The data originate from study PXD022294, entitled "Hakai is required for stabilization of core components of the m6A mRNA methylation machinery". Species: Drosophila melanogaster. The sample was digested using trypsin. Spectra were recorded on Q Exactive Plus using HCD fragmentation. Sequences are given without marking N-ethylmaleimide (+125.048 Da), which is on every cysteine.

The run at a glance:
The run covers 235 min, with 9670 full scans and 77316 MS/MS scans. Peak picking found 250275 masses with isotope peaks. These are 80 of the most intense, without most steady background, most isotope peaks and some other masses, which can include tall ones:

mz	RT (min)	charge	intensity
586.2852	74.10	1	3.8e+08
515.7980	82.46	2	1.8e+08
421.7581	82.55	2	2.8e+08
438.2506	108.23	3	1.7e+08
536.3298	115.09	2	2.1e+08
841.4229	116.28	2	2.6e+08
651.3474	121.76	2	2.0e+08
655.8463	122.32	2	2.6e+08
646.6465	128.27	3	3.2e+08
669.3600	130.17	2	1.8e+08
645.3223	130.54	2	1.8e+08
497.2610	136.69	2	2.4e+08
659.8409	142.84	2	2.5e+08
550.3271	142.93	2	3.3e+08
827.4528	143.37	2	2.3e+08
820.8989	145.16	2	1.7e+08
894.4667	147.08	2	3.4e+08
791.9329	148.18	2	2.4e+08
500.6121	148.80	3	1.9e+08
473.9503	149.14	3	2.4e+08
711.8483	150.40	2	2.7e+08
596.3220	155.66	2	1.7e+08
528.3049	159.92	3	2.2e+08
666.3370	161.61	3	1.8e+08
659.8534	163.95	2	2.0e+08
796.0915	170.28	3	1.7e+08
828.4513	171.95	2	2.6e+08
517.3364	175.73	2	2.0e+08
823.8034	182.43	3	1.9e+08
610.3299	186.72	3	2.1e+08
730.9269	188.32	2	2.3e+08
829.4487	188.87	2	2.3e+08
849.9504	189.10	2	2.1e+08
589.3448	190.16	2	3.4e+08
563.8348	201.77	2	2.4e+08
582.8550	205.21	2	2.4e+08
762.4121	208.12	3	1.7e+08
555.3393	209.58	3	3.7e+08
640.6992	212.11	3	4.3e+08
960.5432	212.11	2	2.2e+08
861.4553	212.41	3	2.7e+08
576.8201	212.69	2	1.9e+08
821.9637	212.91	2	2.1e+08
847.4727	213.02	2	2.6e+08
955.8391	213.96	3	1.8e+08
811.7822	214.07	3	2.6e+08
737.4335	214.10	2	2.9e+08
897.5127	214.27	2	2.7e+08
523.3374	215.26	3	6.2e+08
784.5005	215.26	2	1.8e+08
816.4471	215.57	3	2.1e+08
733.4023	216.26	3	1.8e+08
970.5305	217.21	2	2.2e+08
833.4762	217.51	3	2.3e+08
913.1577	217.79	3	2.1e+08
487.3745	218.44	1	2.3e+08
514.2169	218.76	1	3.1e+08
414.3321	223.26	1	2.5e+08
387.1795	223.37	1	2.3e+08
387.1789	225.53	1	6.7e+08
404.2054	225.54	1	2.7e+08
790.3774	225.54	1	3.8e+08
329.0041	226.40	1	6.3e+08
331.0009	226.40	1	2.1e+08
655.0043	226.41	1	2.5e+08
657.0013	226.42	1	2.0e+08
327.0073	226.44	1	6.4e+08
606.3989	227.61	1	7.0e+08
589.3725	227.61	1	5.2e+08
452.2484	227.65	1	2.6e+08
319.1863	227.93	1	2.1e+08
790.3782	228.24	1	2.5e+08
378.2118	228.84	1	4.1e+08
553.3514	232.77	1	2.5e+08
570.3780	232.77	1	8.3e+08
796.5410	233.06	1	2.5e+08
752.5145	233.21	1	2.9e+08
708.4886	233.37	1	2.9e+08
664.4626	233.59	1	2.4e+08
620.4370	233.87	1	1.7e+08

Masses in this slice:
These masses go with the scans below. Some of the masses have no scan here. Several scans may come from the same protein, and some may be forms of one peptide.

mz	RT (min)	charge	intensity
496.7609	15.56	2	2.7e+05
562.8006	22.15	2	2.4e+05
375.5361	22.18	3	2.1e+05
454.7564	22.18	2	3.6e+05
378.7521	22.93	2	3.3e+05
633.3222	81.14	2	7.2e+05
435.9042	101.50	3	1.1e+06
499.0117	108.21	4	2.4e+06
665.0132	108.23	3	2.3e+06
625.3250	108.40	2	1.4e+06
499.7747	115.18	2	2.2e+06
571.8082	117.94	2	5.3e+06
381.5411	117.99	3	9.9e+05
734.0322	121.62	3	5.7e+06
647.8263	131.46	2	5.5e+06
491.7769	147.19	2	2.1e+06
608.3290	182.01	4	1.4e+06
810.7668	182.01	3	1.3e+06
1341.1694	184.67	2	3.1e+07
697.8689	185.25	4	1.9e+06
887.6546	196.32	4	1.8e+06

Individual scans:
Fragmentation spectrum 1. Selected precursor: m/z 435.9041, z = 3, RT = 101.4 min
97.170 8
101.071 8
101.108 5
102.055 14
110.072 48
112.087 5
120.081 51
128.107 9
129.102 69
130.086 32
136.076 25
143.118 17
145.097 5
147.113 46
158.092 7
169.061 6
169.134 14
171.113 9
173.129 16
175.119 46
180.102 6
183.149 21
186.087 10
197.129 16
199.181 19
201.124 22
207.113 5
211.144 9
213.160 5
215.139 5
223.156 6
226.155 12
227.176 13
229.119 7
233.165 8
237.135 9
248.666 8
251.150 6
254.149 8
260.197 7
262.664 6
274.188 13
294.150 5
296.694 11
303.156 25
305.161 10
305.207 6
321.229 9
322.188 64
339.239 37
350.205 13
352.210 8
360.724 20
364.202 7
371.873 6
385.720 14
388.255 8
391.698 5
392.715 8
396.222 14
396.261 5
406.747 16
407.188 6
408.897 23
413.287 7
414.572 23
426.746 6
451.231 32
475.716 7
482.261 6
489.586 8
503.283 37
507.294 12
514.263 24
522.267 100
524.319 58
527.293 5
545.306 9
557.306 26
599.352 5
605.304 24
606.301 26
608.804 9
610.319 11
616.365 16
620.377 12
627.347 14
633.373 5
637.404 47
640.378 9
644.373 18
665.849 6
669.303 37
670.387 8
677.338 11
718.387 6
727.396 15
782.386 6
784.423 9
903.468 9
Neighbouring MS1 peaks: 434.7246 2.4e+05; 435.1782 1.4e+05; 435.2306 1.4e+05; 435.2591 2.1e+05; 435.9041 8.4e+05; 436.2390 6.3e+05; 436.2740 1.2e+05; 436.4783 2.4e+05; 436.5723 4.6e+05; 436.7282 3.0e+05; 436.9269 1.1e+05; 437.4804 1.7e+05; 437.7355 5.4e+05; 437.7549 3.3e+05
Suggested sequence: KPLGQLM[Oxidation]AEFR
Estimated confidence: 99%
Protein: Actin-related protein 2/3 complex subunit (Arpc1, O97182)
Matched peaks:
m/z 101.071: immonium Q
m/z 101.108: a1
m/z 102.055: immonium E
m/z 112.087: immonium R-NH3
m/z 120.081: immonium F
m/z 158.092: y1-NH3
m/z 175.119: y1
m/z 226.155: b2
m/z 254.149: b5-NH3 2+
m/z 262.664: b5 2+
m/z 305.161: y2-NH3
m/z 321.229: b3-H2O
m/z 322.188: y2
m/z 339.239: b3
m/z 391.698: y6 2+
m/z 396.222: internal PLGQ
m/z 396.261: b4
m/z 414.572: precursor-CH4SO 3+
m/z 451.231: y3
m/z 507.294: b5-NH3
m/z 522.267: y4
m/z 524.319: b5
m/z 605.304: y5-CH4SO
m/z 620.377: b6-NH3
m/z 637.404: b6
m/z 669.303: y5
m/z 718.387: y6-CH4SO
m/z 782.386: y6
m/z 903.468: y8-CH4SO

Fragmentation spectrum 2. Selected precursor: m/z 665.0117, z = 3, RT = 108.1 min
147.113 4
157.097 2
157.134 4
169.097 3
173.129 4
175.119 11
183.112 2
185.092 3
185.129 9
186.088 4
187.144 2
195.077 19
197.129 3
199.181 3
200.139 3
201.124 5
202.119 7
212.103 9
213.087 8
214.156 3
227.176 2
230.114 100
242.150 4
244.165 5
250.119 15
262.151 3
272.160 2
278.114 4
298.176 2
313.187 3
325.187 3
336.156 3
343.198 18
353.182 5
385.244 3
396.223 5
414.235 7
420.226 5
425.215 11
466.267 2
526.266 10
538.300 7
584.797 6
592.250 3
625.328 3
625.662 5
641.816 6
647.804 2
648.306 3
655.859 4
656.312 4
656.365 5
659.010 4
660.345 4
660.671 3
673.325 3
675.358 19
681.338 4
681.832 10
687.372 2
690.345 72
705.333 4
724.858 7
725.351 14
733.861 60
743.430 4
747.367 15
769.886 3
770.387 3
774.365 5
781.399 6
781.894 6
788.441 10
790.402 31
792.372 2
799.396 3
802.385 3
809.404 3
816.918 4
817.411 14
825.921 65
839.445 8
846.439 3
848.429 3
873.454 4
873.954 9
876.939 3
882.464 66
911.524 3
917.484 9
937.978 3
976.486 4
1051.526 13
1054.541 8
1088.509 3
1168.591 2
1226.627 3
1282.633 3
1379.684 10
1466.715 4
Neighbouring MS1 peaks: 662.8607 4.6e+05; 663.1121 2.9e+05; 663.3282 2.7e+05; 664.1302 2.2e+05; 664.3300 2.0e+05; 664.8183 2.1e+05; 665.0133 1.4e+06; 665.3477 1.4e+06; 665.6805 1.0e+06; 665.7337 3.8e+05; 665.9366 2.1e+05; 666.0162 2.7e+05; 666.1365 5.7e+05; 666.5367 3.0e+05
Suggested sequence: TQIALSPNNHEIHIYSR
Estimated confidence: 99%
Protein: Actin-related protein 2/3 complex subunit (Arpc1, O97182)
Matched peaks:
m/z 157.097: internal SP-CO
m/z 157.134: internal IA-CO
m/z 173.129: internal LS-CO
m/z 175.119: y1
m/z 183.112: internal LS-H2O
m/z 185.092: internal SP
m/z 185.129: internal IA
m/z 201.124: internal LS
m/z 202.119: a2
m/z 212.103: b2-H2O
m/z 213.087: b2-NH3
m/z 214.156: internal QI-CO
m/z 230.114: b2
m/z 242.150: internal QI
m/z 262.151: y2
m/z 272.160: internal ALS
m/z 298.176: internal LSP
m/z 313.187: internal QIA
m/z 325.187: b3-H2O
m/z 343.198: b3
m/z 385.244: internal IALS
m/z 396.223: b4-H2O
m/z 414.235: b4
m/z 425.215: y3
m/z 538.300: y4
m/z 584.797: y9 2+
m/z 592.250: internal PNNHE
m/z 641.816: y10 2+
m/z 659.010: precursor-H2O 3+
m/z 675.358: y5
m/z 681.338: y11-H2O 2+
m/z 681.832: y11-NH3 2+
m/z 690.345: y11 2+
m/z 705.333: internal PNNHEI
m/z 724.858: y12-H2O 2+
m/z 725.351: y12-NH3 2+
m/z 733.861: y12 2+
m/z 781.399: y13-H2O 2+
m/z 781.894: y13-NH3 2+
m/z 788.441: y6
m/z 790.402: y13 2+
m/z 816.918: y14-H2O 2+
m/z 817.411: y14-NH3 2+
m/z 825.921: y14 2+
m/z 873.454: y15-H2O 2+
m/z 873.954: y15-NH3 2+
m/z 882.464: y15 2+
m/z 917.484: y7
m/z 937.978: y16-NH3 2+
m/z 1054.541: y8
m/z 1168.591: y9
m/z 1282.633: y10
m/z 1379.684: y11
m/z 1466.715: y12

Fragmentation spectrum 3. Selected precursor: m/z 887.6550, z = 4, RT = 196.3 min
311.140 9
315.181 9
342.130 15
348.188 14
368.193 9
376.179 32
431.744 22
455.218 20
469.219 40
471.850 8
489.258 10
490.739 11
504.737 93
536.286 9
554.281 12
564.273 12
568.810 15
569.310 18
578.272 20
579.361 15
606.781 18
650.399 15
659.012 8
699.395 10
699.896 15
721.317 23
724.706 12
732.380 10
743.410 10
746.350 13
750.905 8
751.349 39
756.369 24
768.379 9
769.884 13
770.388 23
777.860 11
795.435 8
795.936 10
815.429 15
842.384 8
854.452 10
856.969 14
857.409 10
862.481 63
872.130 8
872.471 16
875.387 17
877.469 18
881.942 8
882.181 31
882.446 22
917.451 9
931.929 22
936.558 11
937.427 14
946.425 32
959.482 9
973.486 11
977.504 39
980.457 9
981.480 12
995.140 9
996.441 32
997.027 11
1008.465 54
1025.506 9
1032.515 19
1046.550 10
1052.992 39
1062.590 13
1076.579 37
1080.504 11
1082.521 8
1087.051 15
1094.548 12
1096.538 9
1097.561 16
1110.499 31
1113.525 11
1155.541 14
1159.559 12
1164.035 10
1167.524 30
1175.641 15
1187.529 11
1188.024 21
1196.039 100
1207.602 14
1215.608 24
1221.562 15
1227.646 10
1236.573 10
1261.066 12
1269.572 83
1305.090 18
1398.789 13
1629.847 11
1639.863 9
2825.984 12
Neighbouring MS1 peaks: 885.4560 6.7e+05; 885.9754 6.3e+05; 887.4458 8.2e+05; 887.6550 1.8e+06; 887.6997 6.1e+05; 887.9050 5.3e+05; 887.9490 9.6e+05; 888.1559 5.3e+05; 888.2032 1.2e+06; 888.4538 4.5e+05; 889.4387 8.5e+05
Suggested sequence: HRLNDDWAFGNDLESRPWDFQAEECTLR selected as M+2
Estimated confidence: 99%
Protein: AT25231p (Strip, Q8IRD5)
Matched peaks:
m/z 376.179: b6 2+
m/z 469.219: b7 2+
m/z 504.737: b8 2+
m/z 578.272: b9 2+
m/z 606.781: b10 2+
m/z 721.317: b12 2+
m/z 746.350: y5
m/z 751.349: b6
m/z 777.860: b13 2+
m/z 842.384: b14 2+
m/z 875.387: y6
m/z 931.929: y14 2+
m/z 937.427: b7
m/z 946.425: y7
m/z 996.441: y15 2+
m/z 1008.465: b8
m/z 1052.992: y16 2+
m/z 1110.499: y17 2+
m/z 1155.541: b9
m/z 1167.524: y18 2+
m/z 1187.529: y19-NH3 2+
m/z 1188.024: y19-NH3 2+ isotope
m/z 1196.039: y19 2+
m/z 1221.562: y9
m/z 1236.573: b20 2+
m/z 1261.066: y20-NH3 2+
m/z 1269.572: y20 2+
m/z 1305.090: y21 2+

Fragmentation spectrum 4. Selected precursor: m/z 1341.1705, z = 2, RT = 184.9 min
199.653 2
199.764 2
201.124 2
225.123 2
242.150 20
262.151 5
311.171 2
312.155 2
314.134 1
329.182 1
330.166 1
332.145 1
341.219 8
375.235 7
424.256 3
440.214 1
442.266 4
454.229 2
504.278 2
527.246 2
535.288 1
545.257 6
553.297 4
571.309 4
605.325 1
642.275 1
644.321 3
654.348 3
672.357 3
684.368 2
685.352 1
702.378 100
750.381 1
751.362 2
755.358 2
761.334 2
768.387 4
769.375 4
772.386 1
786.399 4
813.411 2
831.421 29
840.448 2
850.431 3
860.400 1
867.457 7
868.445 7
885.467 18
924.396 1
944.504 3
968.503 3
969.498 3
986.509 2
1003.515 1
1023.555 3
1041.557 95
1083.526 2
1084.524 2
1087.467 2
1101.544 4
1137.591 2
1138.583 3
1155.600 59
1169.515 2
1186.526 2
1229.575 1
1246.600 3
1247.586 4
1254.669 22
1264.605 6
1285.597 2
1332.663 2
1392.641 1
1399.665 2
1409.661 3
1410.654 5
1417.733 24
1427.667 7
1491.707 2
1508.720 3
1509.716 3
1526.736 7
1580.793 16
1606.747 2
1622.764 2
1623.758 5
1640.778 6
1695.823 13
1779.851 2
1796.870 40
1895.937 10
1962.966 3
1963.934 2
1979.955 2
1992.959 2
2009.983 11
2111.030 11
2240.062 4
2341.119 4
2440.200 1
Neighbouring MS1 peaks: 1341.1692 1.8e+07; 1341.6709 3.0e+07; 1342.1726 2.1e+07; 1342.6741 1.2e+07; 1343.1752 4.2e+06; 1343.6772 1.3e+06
Suggested sequence: ALRTELQTM[Oxidation]QPQSGHCRLEVSR
Estimated confidence: 35%
Matched peaks:
m/z 262.151: y2
m/z 571.309: b5
m/z 969.498: y7-H2O
m/z 1332.663: precursor-NH3 2+
m/z 1979.955: y16-H2O
m/z 2111.030: y17
m/z 2240.062: y18
m/z 2341.119: y19

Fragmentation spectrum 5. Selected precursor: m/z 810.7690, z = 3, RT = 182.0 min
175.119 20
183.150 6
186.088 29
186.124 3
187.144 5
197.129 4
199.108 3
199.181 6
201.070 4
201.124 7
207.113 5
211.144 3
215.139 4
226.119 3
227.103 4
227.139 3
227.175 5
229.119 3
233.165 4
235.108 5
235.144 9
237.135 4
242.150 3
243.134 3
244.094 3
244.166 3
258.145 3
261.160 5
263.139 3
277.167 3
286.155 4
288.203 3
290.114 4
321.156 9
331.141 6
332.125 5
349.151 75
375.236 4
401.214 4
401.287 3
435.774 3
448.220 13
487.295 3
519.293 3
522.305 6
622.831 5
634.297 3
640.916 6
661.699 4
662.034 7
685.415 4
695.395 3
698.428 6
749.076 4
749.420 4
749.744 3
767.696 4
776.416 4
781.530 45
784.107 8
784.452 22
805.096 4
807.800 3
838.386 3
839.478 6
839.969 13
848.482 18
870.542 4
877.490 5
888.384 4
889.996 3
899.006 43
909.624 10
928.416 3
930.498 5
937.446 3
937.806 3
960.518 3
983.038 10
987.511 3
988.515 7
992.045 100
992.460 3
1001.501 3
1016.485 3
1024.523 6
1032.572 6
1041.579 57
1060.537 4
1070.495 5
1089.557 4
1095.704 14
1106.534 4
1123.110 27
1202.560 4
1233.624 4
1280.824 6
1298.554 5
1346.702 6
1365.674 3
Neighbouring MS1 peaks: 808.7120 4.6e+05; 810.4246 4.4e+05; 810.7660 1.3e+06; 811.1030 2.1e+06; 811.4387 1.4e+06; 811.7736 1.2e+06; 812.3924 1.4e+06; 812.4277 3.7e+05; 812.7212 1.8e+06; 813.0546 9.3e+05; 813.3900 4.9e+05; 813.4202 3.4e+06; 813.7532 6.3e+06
Suggested sequence: NAYVWTQGDDGKWKPALVLLR
Estimated confidence: 99%
Protein: Actin-related protein 2/3 complex subunit (Arpc1, O97182)
Matched peaks:
m/z 175.119: y1
m/z 186.088: b2
m/z 186.124: internal GK
m/z 199.181: internal LL-CO
m/z 207.113: internal AY-CO
m/z 227.175: internal LL
m/z 235.108: internal AY
m/z 235.144: internal YV-CO
m/z 263.139: internal YV
m/z 286.155: internal VW
m/z 288.203: y2
m/z 321.156: a3
m/z 331.141: b3-H2O
m/z 332.125: b3-NH3
m/z 349.151: b3
m/z 401.287: y3
m/z 448.220: b4
m/z 634.297: b5
m/z 640.916: y11 2+
m/z 698.428: y12 2+
m/z 749.076: y19 3+
m/z 781.530: y7
m/z 784.452: y14 2+
m/z 805.096: precursor-NH3 3+
m/z 839.478: y15-H2O 2+
m/z 839.969: y15-NH3 2+
m/z 848.482: y15 2+
m/z 889.996: y16-H2O 2+
m/z 899.006: y16 2+
m/z 909.624: y8
m/z 983.038: y17-H2O 2+
m/z 992.045: y17 2+
m/z 1032.572: y18-H2O 2+
m/z 1041.579: y18 2+
m/z 1095.704: y9
m/z 1123.110: y19 2+
m/z 1280.824: y11

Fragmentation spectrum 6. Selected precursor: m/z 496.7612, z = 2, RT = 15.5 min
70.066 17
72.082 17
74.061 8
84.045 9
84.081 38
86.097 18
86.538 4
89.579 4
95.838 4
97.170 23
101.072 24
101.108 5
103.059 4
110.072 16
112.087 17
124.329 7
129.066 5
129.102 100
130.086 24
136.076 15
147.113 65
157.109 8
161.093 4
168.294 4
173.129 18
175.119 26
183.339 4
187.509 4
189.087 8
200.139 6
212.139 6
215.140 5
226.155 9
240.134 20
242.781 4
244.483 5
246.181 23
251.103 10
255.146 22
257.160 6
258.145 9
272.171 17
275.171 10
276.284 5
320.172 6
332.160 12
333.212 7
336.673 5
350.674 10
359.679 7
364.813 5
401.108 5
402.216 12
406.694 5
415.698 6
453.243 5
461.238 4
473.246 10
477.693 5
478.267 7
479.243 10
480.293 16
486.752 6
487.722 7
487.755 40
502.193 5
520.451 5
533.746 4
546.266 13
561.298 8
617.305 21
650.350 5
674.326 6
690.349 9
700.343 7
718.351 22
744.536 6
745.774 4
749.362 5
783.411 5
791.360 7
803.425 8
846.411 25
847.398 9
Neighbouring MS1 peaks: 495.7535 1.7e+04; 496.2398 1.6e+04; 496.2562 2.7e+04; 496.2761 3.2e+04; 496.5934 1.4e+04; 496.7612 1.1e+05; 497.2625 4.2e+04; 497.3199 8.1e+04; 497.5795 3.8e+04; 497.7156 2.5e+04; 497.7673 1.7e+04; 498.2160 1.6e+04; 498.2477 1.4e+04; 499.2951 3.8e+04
Suggested sequence: RYPEATQK
Estimated confidence: 98%
Protein: AT25231p (Strip, Q8IRD5)
Matched peaks:
m/z 70.066: immonium P
m/z 74.061: immonium T
m/z 84.045: immonium E-H2O
m/z 84.081: immonium K-NH3
m/z 101.072: immonium Q
m/z 101.108: immonium K
m/z 112.087: immonium R-NH3
m/z 129.102: y1-H2O
m/z 130.086: y1-NH3
m/z 136.076: immonium Y
m/z 147.113: y1
m/z 257.160: y2-H2O
m/z 258.145: y2-NH3
m/z 275.171: y2
m/z 320.172: b2
m/z 350.674: b6-H2O 2+
m/z 359.679: b6 2+
m/z 487.755: precursor-H2O 2+
m/z 546.266: b4
m/z 617.305: b5
m/z 700.343: b6-H2O
m/z 718.351: b6
m/z 846.411: b7

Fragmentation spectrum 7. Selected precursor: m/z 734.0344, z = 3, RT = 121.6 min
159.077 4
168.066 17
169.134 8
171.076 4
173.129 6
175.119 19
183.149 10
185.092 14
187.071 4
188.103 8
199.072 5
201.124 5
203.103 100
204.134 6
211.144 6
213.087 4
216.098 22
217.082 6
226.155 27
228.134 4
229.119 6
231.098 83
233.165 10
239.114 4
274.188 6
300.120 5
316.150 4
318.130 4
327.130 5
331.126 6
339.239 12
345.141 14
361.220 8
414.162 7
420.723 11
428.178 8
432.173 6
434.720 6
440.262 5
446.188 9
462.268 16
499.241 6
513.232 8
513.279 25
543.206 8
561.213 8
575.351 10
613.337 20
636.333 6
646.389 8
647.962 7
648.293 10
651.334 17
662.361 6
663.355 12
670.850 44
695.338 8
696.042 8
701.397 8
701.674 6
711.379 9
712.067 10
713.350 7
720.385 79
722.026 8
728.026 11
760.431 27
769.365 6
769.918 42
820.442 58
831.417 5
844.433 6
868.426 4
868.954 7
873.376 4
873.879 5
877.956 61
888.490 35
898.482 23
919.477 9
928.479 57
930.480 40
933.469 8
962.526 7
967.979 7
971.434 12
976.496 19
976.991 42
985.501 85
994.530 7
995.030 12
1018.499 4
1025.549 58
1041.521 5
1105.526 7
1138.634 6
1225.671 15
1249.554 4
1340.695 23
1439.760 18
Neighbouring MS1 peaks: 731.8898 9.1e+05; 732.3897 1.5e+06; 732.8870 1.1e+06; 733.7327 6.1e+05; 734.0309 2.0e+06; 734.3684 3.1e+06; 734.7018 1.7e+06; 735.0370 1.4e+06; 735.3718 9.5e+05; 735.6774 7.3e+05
Suggested sequence: TENTDTVVDSIHQNAITSVR
Estimated confidence: 99%
Protein: Actin-related protein 2/3 complex subunit (Arpc1, O97182)
Matched peaks:
m/z 173.129: internal TV-CO
m/z 175.119: y1
m/z 188.103: internal NT-CO
m/z 199.072: internal TD-H2O
m/z 201.124: internal TV
m/z 203.103: a2
m/z 213.087: b2-H2O
m/z 216.098: internal NT
m/z 217.082: internal TD
m/z 231.098: b2
m/z 274.188: y2
m/z 300.120: internal TDT-H2O
m/z 316.150: internal DTV
m/z 318.130: internal TDT
m/z 327.130: b3-H2O
m/z 331.126: internal NTD
m/z 345.141: b3
m/z 361.220: y3
m/z 428.178: b4-H2O
m/z 432.173: internal NTDT
m/z 446.188: b4
m/z 462.268: y4
m/z 513.279: y9 2+
m/z 543.206: b5-H2O
m/z 561.213: b5
m/z 575.351: y5
m/z 613.337: y11 2+
m/z 646.389: y6
m/z 648.293: b12-NH3 2+
m/z 670.850: y12 2+
m/z 711.379: y13-H2O 2+
m/z 720.385: y13 2+
m/z 728.026: precursor-H2O 3+
m/z 760.431: y7
m/z 769.918: y14 2+
m/z 820.442: y15 2+
m/z 868.954: y16-H2O 2+
m/z 877.956: y16 2+
m/z 888.490: y8
m/z 919.477: y17-H2O 2+
m/z 928.479: y17 2+
m/z 976.496: y18-H2O 2+
m/z 976.991: y18-NH3 2+
m/z 985.501: y18 2+
m/z 1025.549: y9
m/z 1138.634: y10
m/z 1225.671: y11
m/z 1340.695: y12
m/z 1439.760: y13

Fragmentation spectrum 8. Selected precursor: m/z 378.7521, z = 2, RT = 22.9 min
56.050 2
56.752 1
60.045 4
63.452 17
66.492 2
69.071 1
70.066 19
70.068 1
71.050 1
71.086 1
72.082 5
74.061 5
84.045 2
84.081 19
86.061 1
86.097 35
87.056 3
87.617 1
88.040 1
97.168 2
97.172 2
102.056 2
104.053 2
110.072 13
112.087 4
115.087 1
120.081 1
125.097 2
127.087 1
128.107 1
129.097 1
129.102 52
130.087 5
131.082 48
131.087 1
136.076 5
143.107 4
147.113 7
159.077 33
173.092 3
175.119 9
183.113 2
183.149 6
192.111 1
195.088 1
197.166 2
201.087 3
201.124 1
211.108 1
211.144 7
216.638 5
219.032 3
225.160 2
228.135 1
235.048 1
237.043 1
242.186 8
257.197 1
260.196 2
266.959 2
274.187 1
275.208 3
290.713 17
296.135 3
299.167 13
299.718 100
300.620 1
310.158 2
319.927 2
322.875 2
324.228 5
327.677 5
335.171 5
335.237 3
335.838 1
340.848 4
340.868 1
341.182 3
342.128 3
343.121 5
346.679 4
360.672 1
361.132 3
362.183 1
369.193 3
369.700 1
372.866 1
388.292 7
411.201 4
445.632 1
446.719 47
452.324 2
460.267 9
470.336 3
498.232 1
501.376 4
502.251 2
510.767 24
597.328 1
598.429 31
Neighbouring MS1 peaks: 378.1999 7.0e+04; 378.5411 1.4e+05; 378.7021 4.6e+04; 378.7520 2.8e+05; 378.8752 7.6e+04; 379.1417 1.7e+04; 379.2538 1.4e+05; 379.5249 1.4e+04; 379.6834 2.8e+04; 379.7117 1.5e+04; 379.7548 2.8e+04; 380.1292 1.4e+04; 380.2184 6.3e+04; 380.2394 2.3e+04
Suggested sequence: SAPILKK
Estimated confidence: 95%
Protein: AT25231p (Strip, Q8IRD5)
Matched peaks:
m/z 60.045: a1
m/z 70.066: immonium P
m/z 84.081: immonium K-NH3
m/z 86.097: immonium L/I
m/z 129.102: y1-H2O
m/z 130.087: y1-NH3
m/z 131.082: a2
m/z 147.113: y1
m/z 159.077: b2
m/z 183.149: internal PI-CO
m/z 211.144: internal PI
m/z 228.135: a3
m/z 242.186: internal LK
m/z 257.197: y2-H2O
m/z 275.208: y2
m/z 299.718: y5 2+
m/z 324.228: internal PIL
m/z 335.237: y6 2+
m/z 388.292: y3
m/z 452.324: internal PILK
m/z 501.376: y4
m/z 598.429: y5

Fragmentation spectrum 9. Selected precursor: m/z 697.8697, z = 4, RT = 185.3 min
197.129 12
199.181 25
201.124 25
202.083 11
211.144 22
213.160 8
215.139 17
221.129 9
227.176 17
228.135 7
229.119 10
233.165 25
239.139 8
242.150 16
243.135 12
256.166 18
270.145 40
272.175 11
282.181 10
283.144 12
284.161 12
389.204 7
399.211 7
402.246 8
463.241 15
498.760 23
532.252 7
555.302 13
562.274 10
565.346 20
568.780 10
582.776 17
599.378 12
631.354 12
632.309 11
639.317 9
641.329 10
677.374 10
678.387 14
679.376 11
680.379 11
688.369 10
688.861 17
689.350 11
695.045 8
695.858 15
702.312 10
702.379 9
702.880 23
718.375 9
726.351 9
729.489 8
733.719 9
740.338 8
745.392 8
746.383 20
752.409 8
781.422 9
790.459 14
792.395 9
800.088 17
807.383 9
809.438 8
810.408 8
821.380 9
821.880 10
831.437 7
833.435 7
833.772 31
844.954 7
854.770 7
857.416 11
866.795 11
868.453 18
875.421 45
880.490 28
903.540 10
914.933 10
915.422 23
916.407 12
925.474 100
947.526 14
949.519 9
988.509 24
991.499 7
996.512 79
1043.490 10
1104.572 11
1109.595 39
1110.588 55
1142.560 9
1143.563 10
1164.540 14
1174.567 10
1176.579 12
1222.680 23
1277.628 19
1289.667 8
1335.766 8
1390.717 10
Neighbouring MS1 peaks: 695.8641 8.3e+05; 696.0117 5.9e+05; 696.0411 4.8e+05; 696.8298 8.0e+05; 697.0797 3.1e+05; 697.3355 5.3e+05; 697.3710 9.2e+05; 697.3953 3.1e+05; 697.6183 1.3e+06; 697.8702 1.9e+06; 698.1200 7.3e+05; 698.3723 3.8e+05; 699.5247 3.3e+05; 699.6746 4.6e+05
Suggested sequence: STVTSLDWHPNNVLLLAGSTDYKVR selected as M+2
Estimated confidence: 99%
Protein: Actin-related protein 2/3 complex subunit (Arpc1, O97182)
Matched peaks:
m/z 242.150: internal LAG
m/z 270.145: b3-H2O
m/z 389.204: b4
m/z 463.241: y8 2+
m/z 498.760: y9 2+
m/z 555.302: y10 2+
m/z 565.346: y4
m/z 680.379: y5
m/z 695.045: y18 3+
m/z 726.351: b13 2+
m/z 781.422: y6
m/z 800.088: y21 3+
m/z 833.772: y22 3+
m/z 866.795: y23 3+
m/z 868.453: y7
m/z 880.490: y16 2+
m/z 925.474: y8
m/z 996.512: y9
m/z 1109.595: y10
m/z 1222.680: y11
m/z 1335.766: y12

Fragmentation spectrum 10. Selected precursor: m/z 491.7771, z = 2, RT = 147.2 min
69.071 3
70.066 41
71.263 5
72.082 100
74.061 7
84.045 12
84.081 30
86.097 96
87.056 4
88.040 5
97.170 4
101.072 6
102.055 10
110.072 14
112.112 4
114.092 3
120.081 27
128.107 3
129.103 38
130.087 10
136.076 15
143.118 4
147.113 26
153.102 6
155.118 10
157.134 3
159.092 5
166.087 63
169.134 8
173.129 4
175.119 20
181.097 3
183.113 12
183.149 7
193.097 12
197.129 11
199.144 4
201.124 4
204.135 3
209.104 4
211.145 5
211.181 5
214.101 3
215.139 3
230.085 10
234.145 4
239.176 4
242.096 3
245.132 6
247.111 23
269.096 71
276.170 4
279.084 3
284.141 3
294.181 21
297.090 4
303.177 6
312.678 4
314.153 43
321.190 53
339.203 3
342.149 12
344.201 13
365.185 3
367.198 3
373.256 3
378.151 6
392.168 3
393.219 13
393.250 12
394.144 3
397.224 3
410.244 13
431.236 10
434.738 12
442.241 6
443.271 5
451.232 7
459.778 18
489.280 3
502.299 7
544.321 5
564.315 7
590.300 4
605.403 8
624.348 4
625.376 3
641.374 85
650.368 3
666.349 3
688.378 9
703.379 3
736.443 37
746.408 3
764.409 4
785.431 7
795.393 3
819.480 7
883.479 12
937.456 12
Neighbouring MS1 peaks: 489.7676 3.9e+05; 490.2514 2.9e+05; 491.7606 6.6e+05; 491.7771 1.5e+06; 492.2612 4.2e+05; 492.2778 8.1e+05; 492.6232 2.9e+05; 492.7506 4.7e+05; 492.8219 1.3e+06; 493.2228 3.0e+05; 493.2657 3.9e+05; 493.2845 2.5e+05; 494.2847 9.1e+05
Suggested sequence: VM[Oxidation]MLVVFK
Estimated confidence: 99%
Protein: AT25231p (Strip, Q8IRD5)
Matched peaks:
m/z 72.082: immonium V
m/z 84.081: immonium K-NH3
m/z 86.097: immonium L/I
m/z 120.081: immonium F
m/z 129.103: y1-H2O
m/z 130.087: y1-NH3
m/z 147.113: y1
m/z 183.113: b2-CH4SO
m/z 247.111: b2
m/z 276.170: y2-H2O
m/z 294.181: y2
m/z 314.153: b3-CH4SO
m/z 344.201: internal MLV
m/z 378.151: b3
m/z 392.168: internal M[Oxidation]ML
m/z 393.250: y3
m/z 410.244: y7-CH4SO 2+
m/z 442.241: y7 2+
m/z 443.271: internal MLVV
m/z 459.778: precursor-CH4SO 2+
m/z 590.300: b5
m/z 605.403: y5
m/z 625.376: b6-CH4SO
m/z 736.443: y6
m/z 819.480: y7-CH4SO
m/z 883.479: y7

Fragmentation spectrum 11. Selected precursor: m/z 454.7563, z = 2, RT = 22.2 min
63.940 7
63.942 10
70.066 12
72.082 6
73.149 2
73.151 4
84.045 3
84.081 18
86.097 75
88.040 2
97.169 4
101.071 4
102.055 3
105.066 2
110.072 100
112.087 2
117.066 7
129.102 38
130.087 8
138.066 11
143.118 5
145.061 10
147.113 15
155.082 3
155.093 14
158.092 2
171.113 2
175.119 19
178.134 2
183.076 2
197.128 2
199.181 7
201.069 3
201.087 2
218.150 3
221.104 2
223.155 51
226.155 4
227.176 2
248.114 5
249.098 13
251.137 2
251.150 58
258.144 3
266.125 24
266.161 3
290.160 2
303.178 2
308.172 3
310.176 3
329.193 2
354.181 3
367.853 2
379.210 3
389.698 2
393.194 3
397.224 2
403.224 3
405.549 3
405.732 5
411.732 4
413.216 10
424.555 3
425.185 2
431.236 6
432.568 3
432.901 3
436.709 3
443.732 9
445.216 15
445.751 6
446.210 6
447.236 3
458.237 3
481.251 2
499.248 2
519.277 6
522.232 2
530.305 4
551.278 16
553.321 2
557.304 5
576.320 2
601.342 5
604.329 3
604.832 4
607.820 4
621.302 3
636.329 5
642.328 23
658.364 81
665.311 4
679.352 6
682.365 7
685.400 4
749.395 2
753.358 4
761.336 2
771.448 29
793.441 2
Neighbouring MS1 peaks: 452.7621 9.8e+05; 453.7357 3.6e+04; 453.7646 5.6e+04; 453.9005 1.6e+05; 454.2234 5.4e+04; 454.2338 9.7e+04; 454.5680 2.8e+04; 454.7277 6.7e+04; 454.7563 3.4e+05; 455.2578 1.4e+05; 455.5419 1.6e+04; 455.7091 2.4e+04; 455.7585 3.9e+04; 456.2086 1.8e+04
Suggested sequence: HLGAVGAQR
Estimated confidence: 99%
Protein: Protein-cysteine N-palmitoyltransferase Rasp (rasp, Q9VZU2)
Matched peaks:
m/z 72.082: immonium V
m/z 84.045: immonium Q-NH3
m/z 86.097: immonium L/I
m/z 101.071: immonium Q
m/z 110.072: immonium H
m/z 112.087: immonium R-NH3
m/z 143.118: internal LG-CO
m/z 158.092: y1-NH3
m/z 171.113: internal LG
m/z 175.119: y1
m/z 223.155: a2
m/z 251.150: b2
m/z 290.160: b3-H2O
m/z 303.178: y2
m/z 308.172: b3
m/z 379.210: b4
m/z 431.236: y4
m/z 445.751: precursor-H2O 2+
m/z 530.305: y5
m/z 601.342: y6
m/z 658.364: y7
m/z 771.448: y8

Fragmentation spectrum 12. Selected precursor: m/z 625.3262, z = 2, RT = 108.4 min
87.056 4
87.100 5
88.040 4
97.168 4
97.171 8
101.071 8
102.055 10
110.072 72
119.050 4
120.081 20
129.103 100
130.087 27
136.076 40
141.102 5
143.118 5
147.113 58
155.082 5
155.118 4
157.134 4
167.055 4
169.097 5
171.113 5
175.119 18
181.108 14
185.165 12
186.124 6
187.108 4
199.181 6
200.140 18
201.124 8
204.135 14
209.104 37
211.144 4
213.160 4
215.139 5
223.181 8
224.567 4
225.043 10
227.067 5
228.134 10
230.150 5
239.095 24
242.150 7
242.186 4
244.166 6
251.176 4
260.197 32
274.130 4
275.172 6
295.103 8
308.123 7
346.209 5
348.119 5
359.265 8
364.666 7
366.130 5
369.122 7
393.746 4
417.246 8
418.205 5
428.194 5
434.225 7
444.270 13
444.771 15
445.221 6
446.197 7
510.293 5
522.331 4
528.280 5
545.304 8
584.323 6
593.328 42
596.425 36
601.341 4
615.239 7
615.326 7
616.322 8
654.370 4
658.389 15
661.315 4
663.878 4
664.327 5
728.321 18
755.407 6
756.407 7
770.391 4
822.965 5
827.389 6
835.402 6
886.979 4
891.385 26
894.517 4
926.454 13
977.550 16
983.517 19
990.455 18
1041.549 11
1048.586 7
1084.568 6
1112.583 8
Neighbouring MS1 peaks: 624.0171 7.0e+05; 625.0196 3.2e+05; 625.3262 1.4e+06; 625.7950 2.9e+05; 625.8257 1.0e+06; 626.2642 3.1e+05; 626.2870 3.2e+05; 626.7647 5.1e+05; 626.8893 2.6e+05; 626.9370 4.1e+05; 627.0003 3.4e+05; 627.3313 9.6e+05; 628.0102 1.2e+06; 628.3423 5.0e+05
Suggested sequence: HAM[Oxidation]MQLYVLK
Estimated confidence: 65%
Alternatives: HAMM[Oxidation]QLYVLK - 35%
Protein: AT25231p (Strip, Q8IRD5)
Matched peaks (top candidate):
m/z 101.071: immonium Q
m/z 110.072: immonium H
m/z 129.103: y1-H2O
m/z 130.087: y1-NH3
m/z 136.076: immonium Y
m/z 147.113: y1
m/z 181.108: a2
m/z 209.104: b2
m/z 242.186: y2-H2O
m/z 260.197: y2
m/z 308.123: b5 2+
m/z 359.265: y3
m/z 364.666: b6 2+
m/z 446.197: b7 2+
m/z 522.331: y4
m/z 593.328: precursor-CH4SO 2+
m/z 615.239: b5
m/z 616.322: precursor-H2O 2+
m/z 664.327: b6-CH4SO
m/z 728.321: b6
m/z 827.389: b7-CH4SO
m/z 891.385: b7
m/z 894.517: y7
m/z 926.454: b8-CH4SO
m/z 977.550: y8-CH4SO
m/z 990.455: b8
m/z 1041.549: y8
m/z 1048.586: y9-CH4SO
m/z 1112.583: y9

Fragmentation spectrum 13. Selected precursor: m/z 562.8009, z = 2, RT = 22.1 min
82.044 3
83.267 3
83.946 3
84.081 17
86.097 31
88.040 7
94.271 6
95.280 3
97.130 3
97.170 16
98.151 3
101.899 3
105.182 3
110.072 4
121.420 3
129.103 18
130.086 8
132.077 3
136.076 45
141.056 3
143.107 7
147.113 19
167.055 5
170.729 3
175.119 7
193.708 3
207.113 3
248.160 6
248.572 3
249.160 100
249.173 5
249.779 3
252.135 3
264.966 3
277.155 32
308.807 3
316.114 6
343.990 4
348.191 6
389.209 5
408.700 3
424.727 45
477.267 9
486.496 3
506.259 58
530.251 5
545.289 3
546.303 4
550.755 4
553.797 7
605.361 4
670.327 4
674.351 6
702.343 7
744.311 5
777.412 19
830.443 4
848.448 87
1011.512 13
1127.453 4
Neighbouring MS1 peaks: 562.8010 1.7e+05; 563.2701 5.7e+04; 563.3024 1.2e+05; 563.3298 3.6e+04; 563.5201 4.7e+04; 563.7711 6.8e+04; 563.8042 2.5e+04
Suggested sequence: LYAGDKASATK
Estimated confidence: 99%
Protein: Actin-related protein 2/3 complex subunit (Arpc1, O97182)
Matched peaks:
m/z 84.081: immonium K-NH3
m/z 86.097: immonium L/I
m/z 88.040: immonium D
m/z 129.103: y1-H2O
m/z 130.086: y1-NH3
m/z 136.076: immonium Y
m/z 147.113: y1
m/z 248.160: y2
m/z 249.160: a2
m/z 277.155: b2
m/z 348.191: b3
m/z 389.209: y8 2+
m/z 424.727: y9 2+
m/z 477.267: y5
m/z 506.259: y10 2+
m/z 553.797: precursor-H2O 2+
m/z 605.361: y6
m/z 702.343: b7-NH3
m/z 777.412: y8
m/z 830.443: y9-H2O
m/z 848.448: y9
m/z 1011.512: y10

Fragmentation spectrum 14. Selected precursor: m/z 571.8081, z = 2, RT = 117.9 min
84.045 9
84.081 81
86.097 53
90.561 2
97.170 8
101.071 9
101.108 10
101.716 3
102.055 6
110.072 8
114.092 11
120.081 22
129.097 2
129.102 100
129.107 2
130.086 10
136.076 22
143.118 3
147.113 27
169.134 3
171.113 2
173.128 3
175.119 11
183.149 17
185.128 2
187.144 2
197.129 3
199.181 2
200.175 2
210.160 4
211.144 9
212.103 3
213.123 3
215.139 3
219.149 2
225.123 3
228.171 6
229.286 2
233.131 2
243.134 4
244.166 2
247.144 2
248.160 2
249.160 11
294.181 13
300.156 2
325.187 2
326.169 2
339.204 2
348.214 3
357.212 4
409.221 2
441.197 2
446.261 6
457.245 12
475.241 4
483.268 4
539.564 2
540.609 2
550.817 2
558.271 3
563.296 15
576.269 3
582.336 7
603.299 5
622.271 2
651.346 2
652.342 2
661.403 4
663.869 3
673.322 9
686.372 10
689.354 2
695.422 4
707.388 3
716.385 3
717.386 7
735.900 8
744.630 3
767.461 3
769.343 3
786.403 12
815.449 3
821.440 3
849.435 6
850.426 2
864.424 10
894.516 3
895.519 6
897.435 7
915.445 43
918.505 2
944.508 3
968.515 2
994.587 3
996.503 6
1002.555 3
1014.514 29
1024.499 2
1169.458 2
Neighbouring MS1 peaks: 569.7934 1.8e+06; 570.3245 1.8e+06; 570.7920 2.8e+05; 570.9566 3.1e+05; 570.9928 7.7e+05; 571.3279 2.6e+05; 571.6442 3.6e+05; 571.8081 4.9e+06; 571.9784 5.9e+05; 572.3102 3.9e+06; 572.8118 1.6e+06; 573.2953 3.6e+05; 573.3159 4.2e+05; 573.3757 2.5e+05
Suggested sequence: KVELTDYFK
Estimated confidence: 99%
Protein: AT25231p (Strip, Q8IRD5)
Matched peaks:
m/z 84.045: immonium E-H2O
m/z 84.081: immonium K-NH3
m/z 86.097: immonium L/I
m/z 101.108: a1
m/z 102.055: immonium E
m/z 120.081: immonium F
m/z 129.102: y1-H2O
m/z 130.086: y1-NH3
m/z 136.076: immonium Y
m/z 147.113: y1
m/z 187.144: internal LT-CO
m/z 197.129: internal LT-H2O
m/z 200.175: a2
m/z 210.160: b2-H2O
m/z 211.144: b2-NH3
m/z 215.139: internal LT
m/z 225.123: internal EL-H2O
m/z 228.171: b2
m/z 243.134: internal EL
m/z 294.181: y2
m/z 339.204: b3-H2O
m/z 357.212: b3
m/z 457.245: y3
m/z 563.296: precursor-NH3 2+
m/z 673.322: y5
m/z 686.372: b6
m/z 786.403: y6
m/z 821.440: a7
m/z 849.435: b7
m/z 897.435: y7-H2O
m/z 915.445: y7
m/z 968.515: a8
m/z 996.503: b8
m/z 1014.514: y8
Probable co-eluting peptide: TRPQVLAQVIQHYR (3+, m/z 570.33): y1 175.119, y3 475.241, b4 483.268, b5 582.336, y4 603.299, b6 695.422, y5 716.385, y6 815.449, b8 894.516

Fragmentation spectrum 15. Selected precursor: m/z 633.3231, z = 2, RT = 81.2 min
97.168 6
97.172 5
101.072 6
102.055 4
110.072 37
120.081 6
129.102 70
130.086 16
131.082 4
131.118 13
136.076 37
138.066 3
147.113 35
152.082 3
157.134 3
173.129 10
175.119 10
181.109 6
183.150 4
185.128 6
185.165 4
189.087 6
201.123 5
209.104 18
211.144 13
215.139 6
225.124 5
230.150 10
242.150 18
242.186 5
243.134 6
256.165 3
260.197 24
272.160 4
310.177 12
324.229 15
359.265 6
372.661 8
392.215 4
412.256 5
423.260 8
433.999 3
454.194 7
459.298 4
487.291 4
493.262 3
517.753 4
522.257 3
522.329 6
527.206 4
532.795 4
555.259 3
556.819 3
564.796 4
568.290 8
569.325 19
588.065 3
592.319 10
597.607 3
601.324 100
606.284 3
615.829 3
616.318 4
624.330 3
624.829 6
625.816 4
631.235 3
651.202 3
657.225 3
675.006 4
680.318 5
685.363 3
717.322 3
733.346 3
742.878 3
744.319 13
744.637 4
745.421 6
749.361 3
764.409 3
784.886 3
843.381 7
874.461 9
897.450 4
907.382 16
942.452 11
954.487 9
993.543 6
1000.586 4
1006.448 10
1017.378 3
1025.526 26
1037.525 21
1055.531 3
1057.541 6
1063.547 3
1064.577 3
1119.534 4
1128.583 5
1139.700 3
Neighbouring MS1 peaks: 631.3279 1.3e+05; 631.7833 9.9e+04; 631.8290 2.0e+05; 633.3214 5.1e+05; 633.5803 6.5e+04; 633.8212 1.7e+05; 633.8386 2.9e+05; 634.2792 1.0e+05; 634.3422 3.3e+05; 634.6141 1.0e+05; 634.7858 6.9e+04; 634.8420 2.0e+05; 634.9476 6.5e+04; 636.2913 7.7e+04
Suggested sequence: HAM[Oxidation]M[Oxidation]QLYVLK
Estimated confidence: 99%
Protein: AT25231p (Strip, Q8IRD5)
Matched peaks:
m/z 101.072: immonium Q
m/z 110.072: immonium H
m/z 129.102: y1-H2O
m/z 130.086: y1-NH3
m/z 136.076: immonium Y
m/z 147.113: y1
m/z 181.109: a2
m/z 209.104: b2
m/z 242.186: y2-H2O
m/z 260.197: y2
m/z 359.265: y3
m/z 372.661: b6 2+
m/z 454.194: b7 2+
m/z 522.329: y4
m/z 532.795: y9-CH4SO 2+
m/z 564.796: y9 2+
m/z 601.324: precursor-CH4SO 2+
m/z 631.235: b5
m/z 680.318: b6-CH4SO
m/z 744.319: b6
m/z 843.381: b7-CH4SO
m/z 907.382: b7
m/z 942.452: b8-CH4SO
m/z 993.543: y8-CH4SO
m/z 1006.448: b8
m/z 1055.531: b9-CH4SO
m/z 1057.541: y8
m/z 1064.577: y9-CH4SO
m/z 1119.534: b9
m/z 1128.583: y9
Probable co-eluting peptide: LQAGYQLTTSGK (2+, m/z 633.84): b2 242.150, y4 392.215, y5 493.262, y9 954.487, y10 1025.526, b10 1063.547

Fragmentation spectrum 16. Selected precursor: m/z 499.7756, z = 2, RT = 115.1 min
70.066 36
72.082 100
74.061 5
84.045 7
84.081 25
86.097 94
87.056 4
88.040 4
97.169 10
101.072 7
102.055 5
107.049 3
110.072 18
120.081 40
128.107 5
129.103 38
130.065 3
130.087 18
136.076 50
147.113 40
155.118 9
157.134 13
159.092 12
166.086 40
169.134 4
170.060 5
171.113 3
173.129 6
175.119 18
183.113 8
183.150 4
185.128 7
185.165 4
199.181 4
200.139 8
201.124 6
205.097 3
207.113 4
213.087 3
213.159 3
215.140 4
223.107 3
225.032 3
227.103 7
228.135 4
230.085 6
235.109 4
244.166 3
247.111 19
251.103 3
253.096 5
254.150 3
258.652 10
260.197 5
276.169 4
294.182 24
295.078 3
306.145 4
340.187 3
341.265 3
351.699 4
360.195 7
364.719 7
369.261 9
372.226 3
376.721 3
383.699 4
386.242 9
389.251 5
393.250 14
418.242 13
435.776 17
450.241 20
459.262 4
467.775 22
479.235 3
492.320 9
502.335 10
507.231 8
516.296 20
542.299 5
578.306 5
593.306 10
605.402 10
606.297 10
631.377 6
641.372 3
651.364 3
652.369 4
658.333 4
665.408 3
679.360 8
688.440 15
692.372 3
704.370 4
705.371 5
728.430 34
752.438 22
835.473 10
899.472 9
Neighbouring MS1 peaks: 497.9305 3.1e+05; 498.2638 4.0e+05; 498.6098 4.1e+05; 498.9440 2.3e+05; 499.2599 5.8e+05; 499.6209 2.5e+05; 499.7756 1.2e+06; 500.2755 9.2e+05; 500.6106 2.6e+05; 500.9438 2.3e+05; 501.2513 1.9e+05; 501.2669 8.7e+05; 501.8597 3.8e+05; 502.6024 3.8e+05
Against scan 10, this peptide measures about 16.00 Da heavier. The peaks in common include that scan's b2, y1, y2, y3 and y5. Shifted by that mass, divided by the ion's charge: that scan's b5 to 606.297, y6 to 752.438, y7 to 899.472, y7 2+ to 450.241.
Suggested sequence: VM[Oxidation]M[Oxidation]LVVFK
Estimated confidence: 99%
Protein: AT25231p (Strip, Q8IRD5)
Matched peaks:
m/z 72.082: immonium V
m/z 84.081: immonium K-NH3
m/z 86.097: immonium L/I
m/z 120.081: immonium F
m/z 129.103: y1-H2O
m/z 130.087: y1-NH3
m/z 147.113: y1
m/z 183.113: b2-CH4SO
m/z 247.111: b2
m/z 276.169: y2-H2O
m/z 294.182: y2
m/z 360.195: internal M[Oxidation]LV
m/z 376.721: y6 2+
m/z 393.250: y3
m/z 418.242: y7-CH4SO 2+
m/z 450.241: y7 2+
m/z 459.262: internal M[Oxidation]LVV
m/z 467.775: precursor-CH4SO 2+
m/z 479.235: a4
m/z 492.320: y4
m/z 507.231: b4
m/z 542.299: b5-CH4SO
m/z 578.306: a5
m/z 605.402: y5
m/z 606.297: b5
m/z 641.372: b6-CH4SO
m/z 688.440: y6-CH4SO
m/z 705.371: b6
m/z 752.438: y6
m/z 835.473: y7-CH4SO
m/z 899.472: y7

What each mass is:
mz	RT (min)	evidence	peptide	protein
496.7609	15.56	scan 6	RYPEATQK	Strip
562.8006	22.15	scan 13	LYAGDKASATK	Arpc1
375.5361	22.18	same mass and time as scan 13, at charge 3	LYAGDKASATK	Arpc1
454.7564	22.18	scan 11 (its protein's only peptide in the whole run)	HLGAVGAQR	rasp (rests on one peptide)
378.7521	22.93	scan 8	SAPILKK	Strip
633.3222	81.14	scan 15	HAM[Oxidation]M[Oxidation]QLYVLK	Strip
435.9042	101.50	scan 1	KPLGQLM[Oxidation]AEFR	Arpc1
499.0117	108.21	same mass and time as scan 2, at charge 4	TQIALSPNNHEIHIYSR	Arpc1
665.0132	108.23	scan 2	TQIALSPNNHEIHIYSR	Arpc1
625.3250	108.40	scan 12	HAM[Oxidation]MQLYVLK (site uncertain)	Strip
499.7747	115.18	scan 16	VM[Oxidation]M[Oxidation]LVVFK	Strip
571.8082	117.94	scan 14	KVELTDYFK	Strip
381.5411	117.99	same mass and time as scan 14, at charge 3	KVELTDYFK	Strip
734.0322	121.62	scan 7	TENTDTVVDSIHQNAITSVR	Arpc1
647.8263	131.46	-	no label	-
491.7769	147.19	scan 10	VM[Oxidation]MLVVFK	Strip
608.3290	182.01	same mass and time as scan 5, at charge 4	NAYVWTQGDDGKWKPALVLLR	Arpc1
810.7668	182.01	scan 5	NAYVWTQGDDGKWKPALVLLR	Arpc1
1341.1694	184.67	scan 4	ALRTELQTM[Oxidation]QPQSGHCRLEVSR (only a guess)	-
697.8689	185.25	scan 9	STVTSLDWHPNNVLLLAGSTDYKVR selected as M+2	Arpc1
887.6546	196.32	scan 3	HRLNDDWAFGNDLESRPWDFQAEECTLR selected as M+2	Strip

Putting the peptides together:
- Scans 1, 2, 5, 7, 9 and 13: 6 peptides of Actin-related protein 2/3 complex subunit (Arpc1, O97182). These scans cover residues 24-40, 78-98, 147-171, 193-203 and 318-348 of its 377 residues.
- Scans 3, 6, 8, 10, 12, 14, 15 and 16: 6 peptides of AT25231p (Strip, Q8IRD5). These scans cover residues 711-725, 731-740, 770-797, 807-814 and 898-906 of its 927 residues.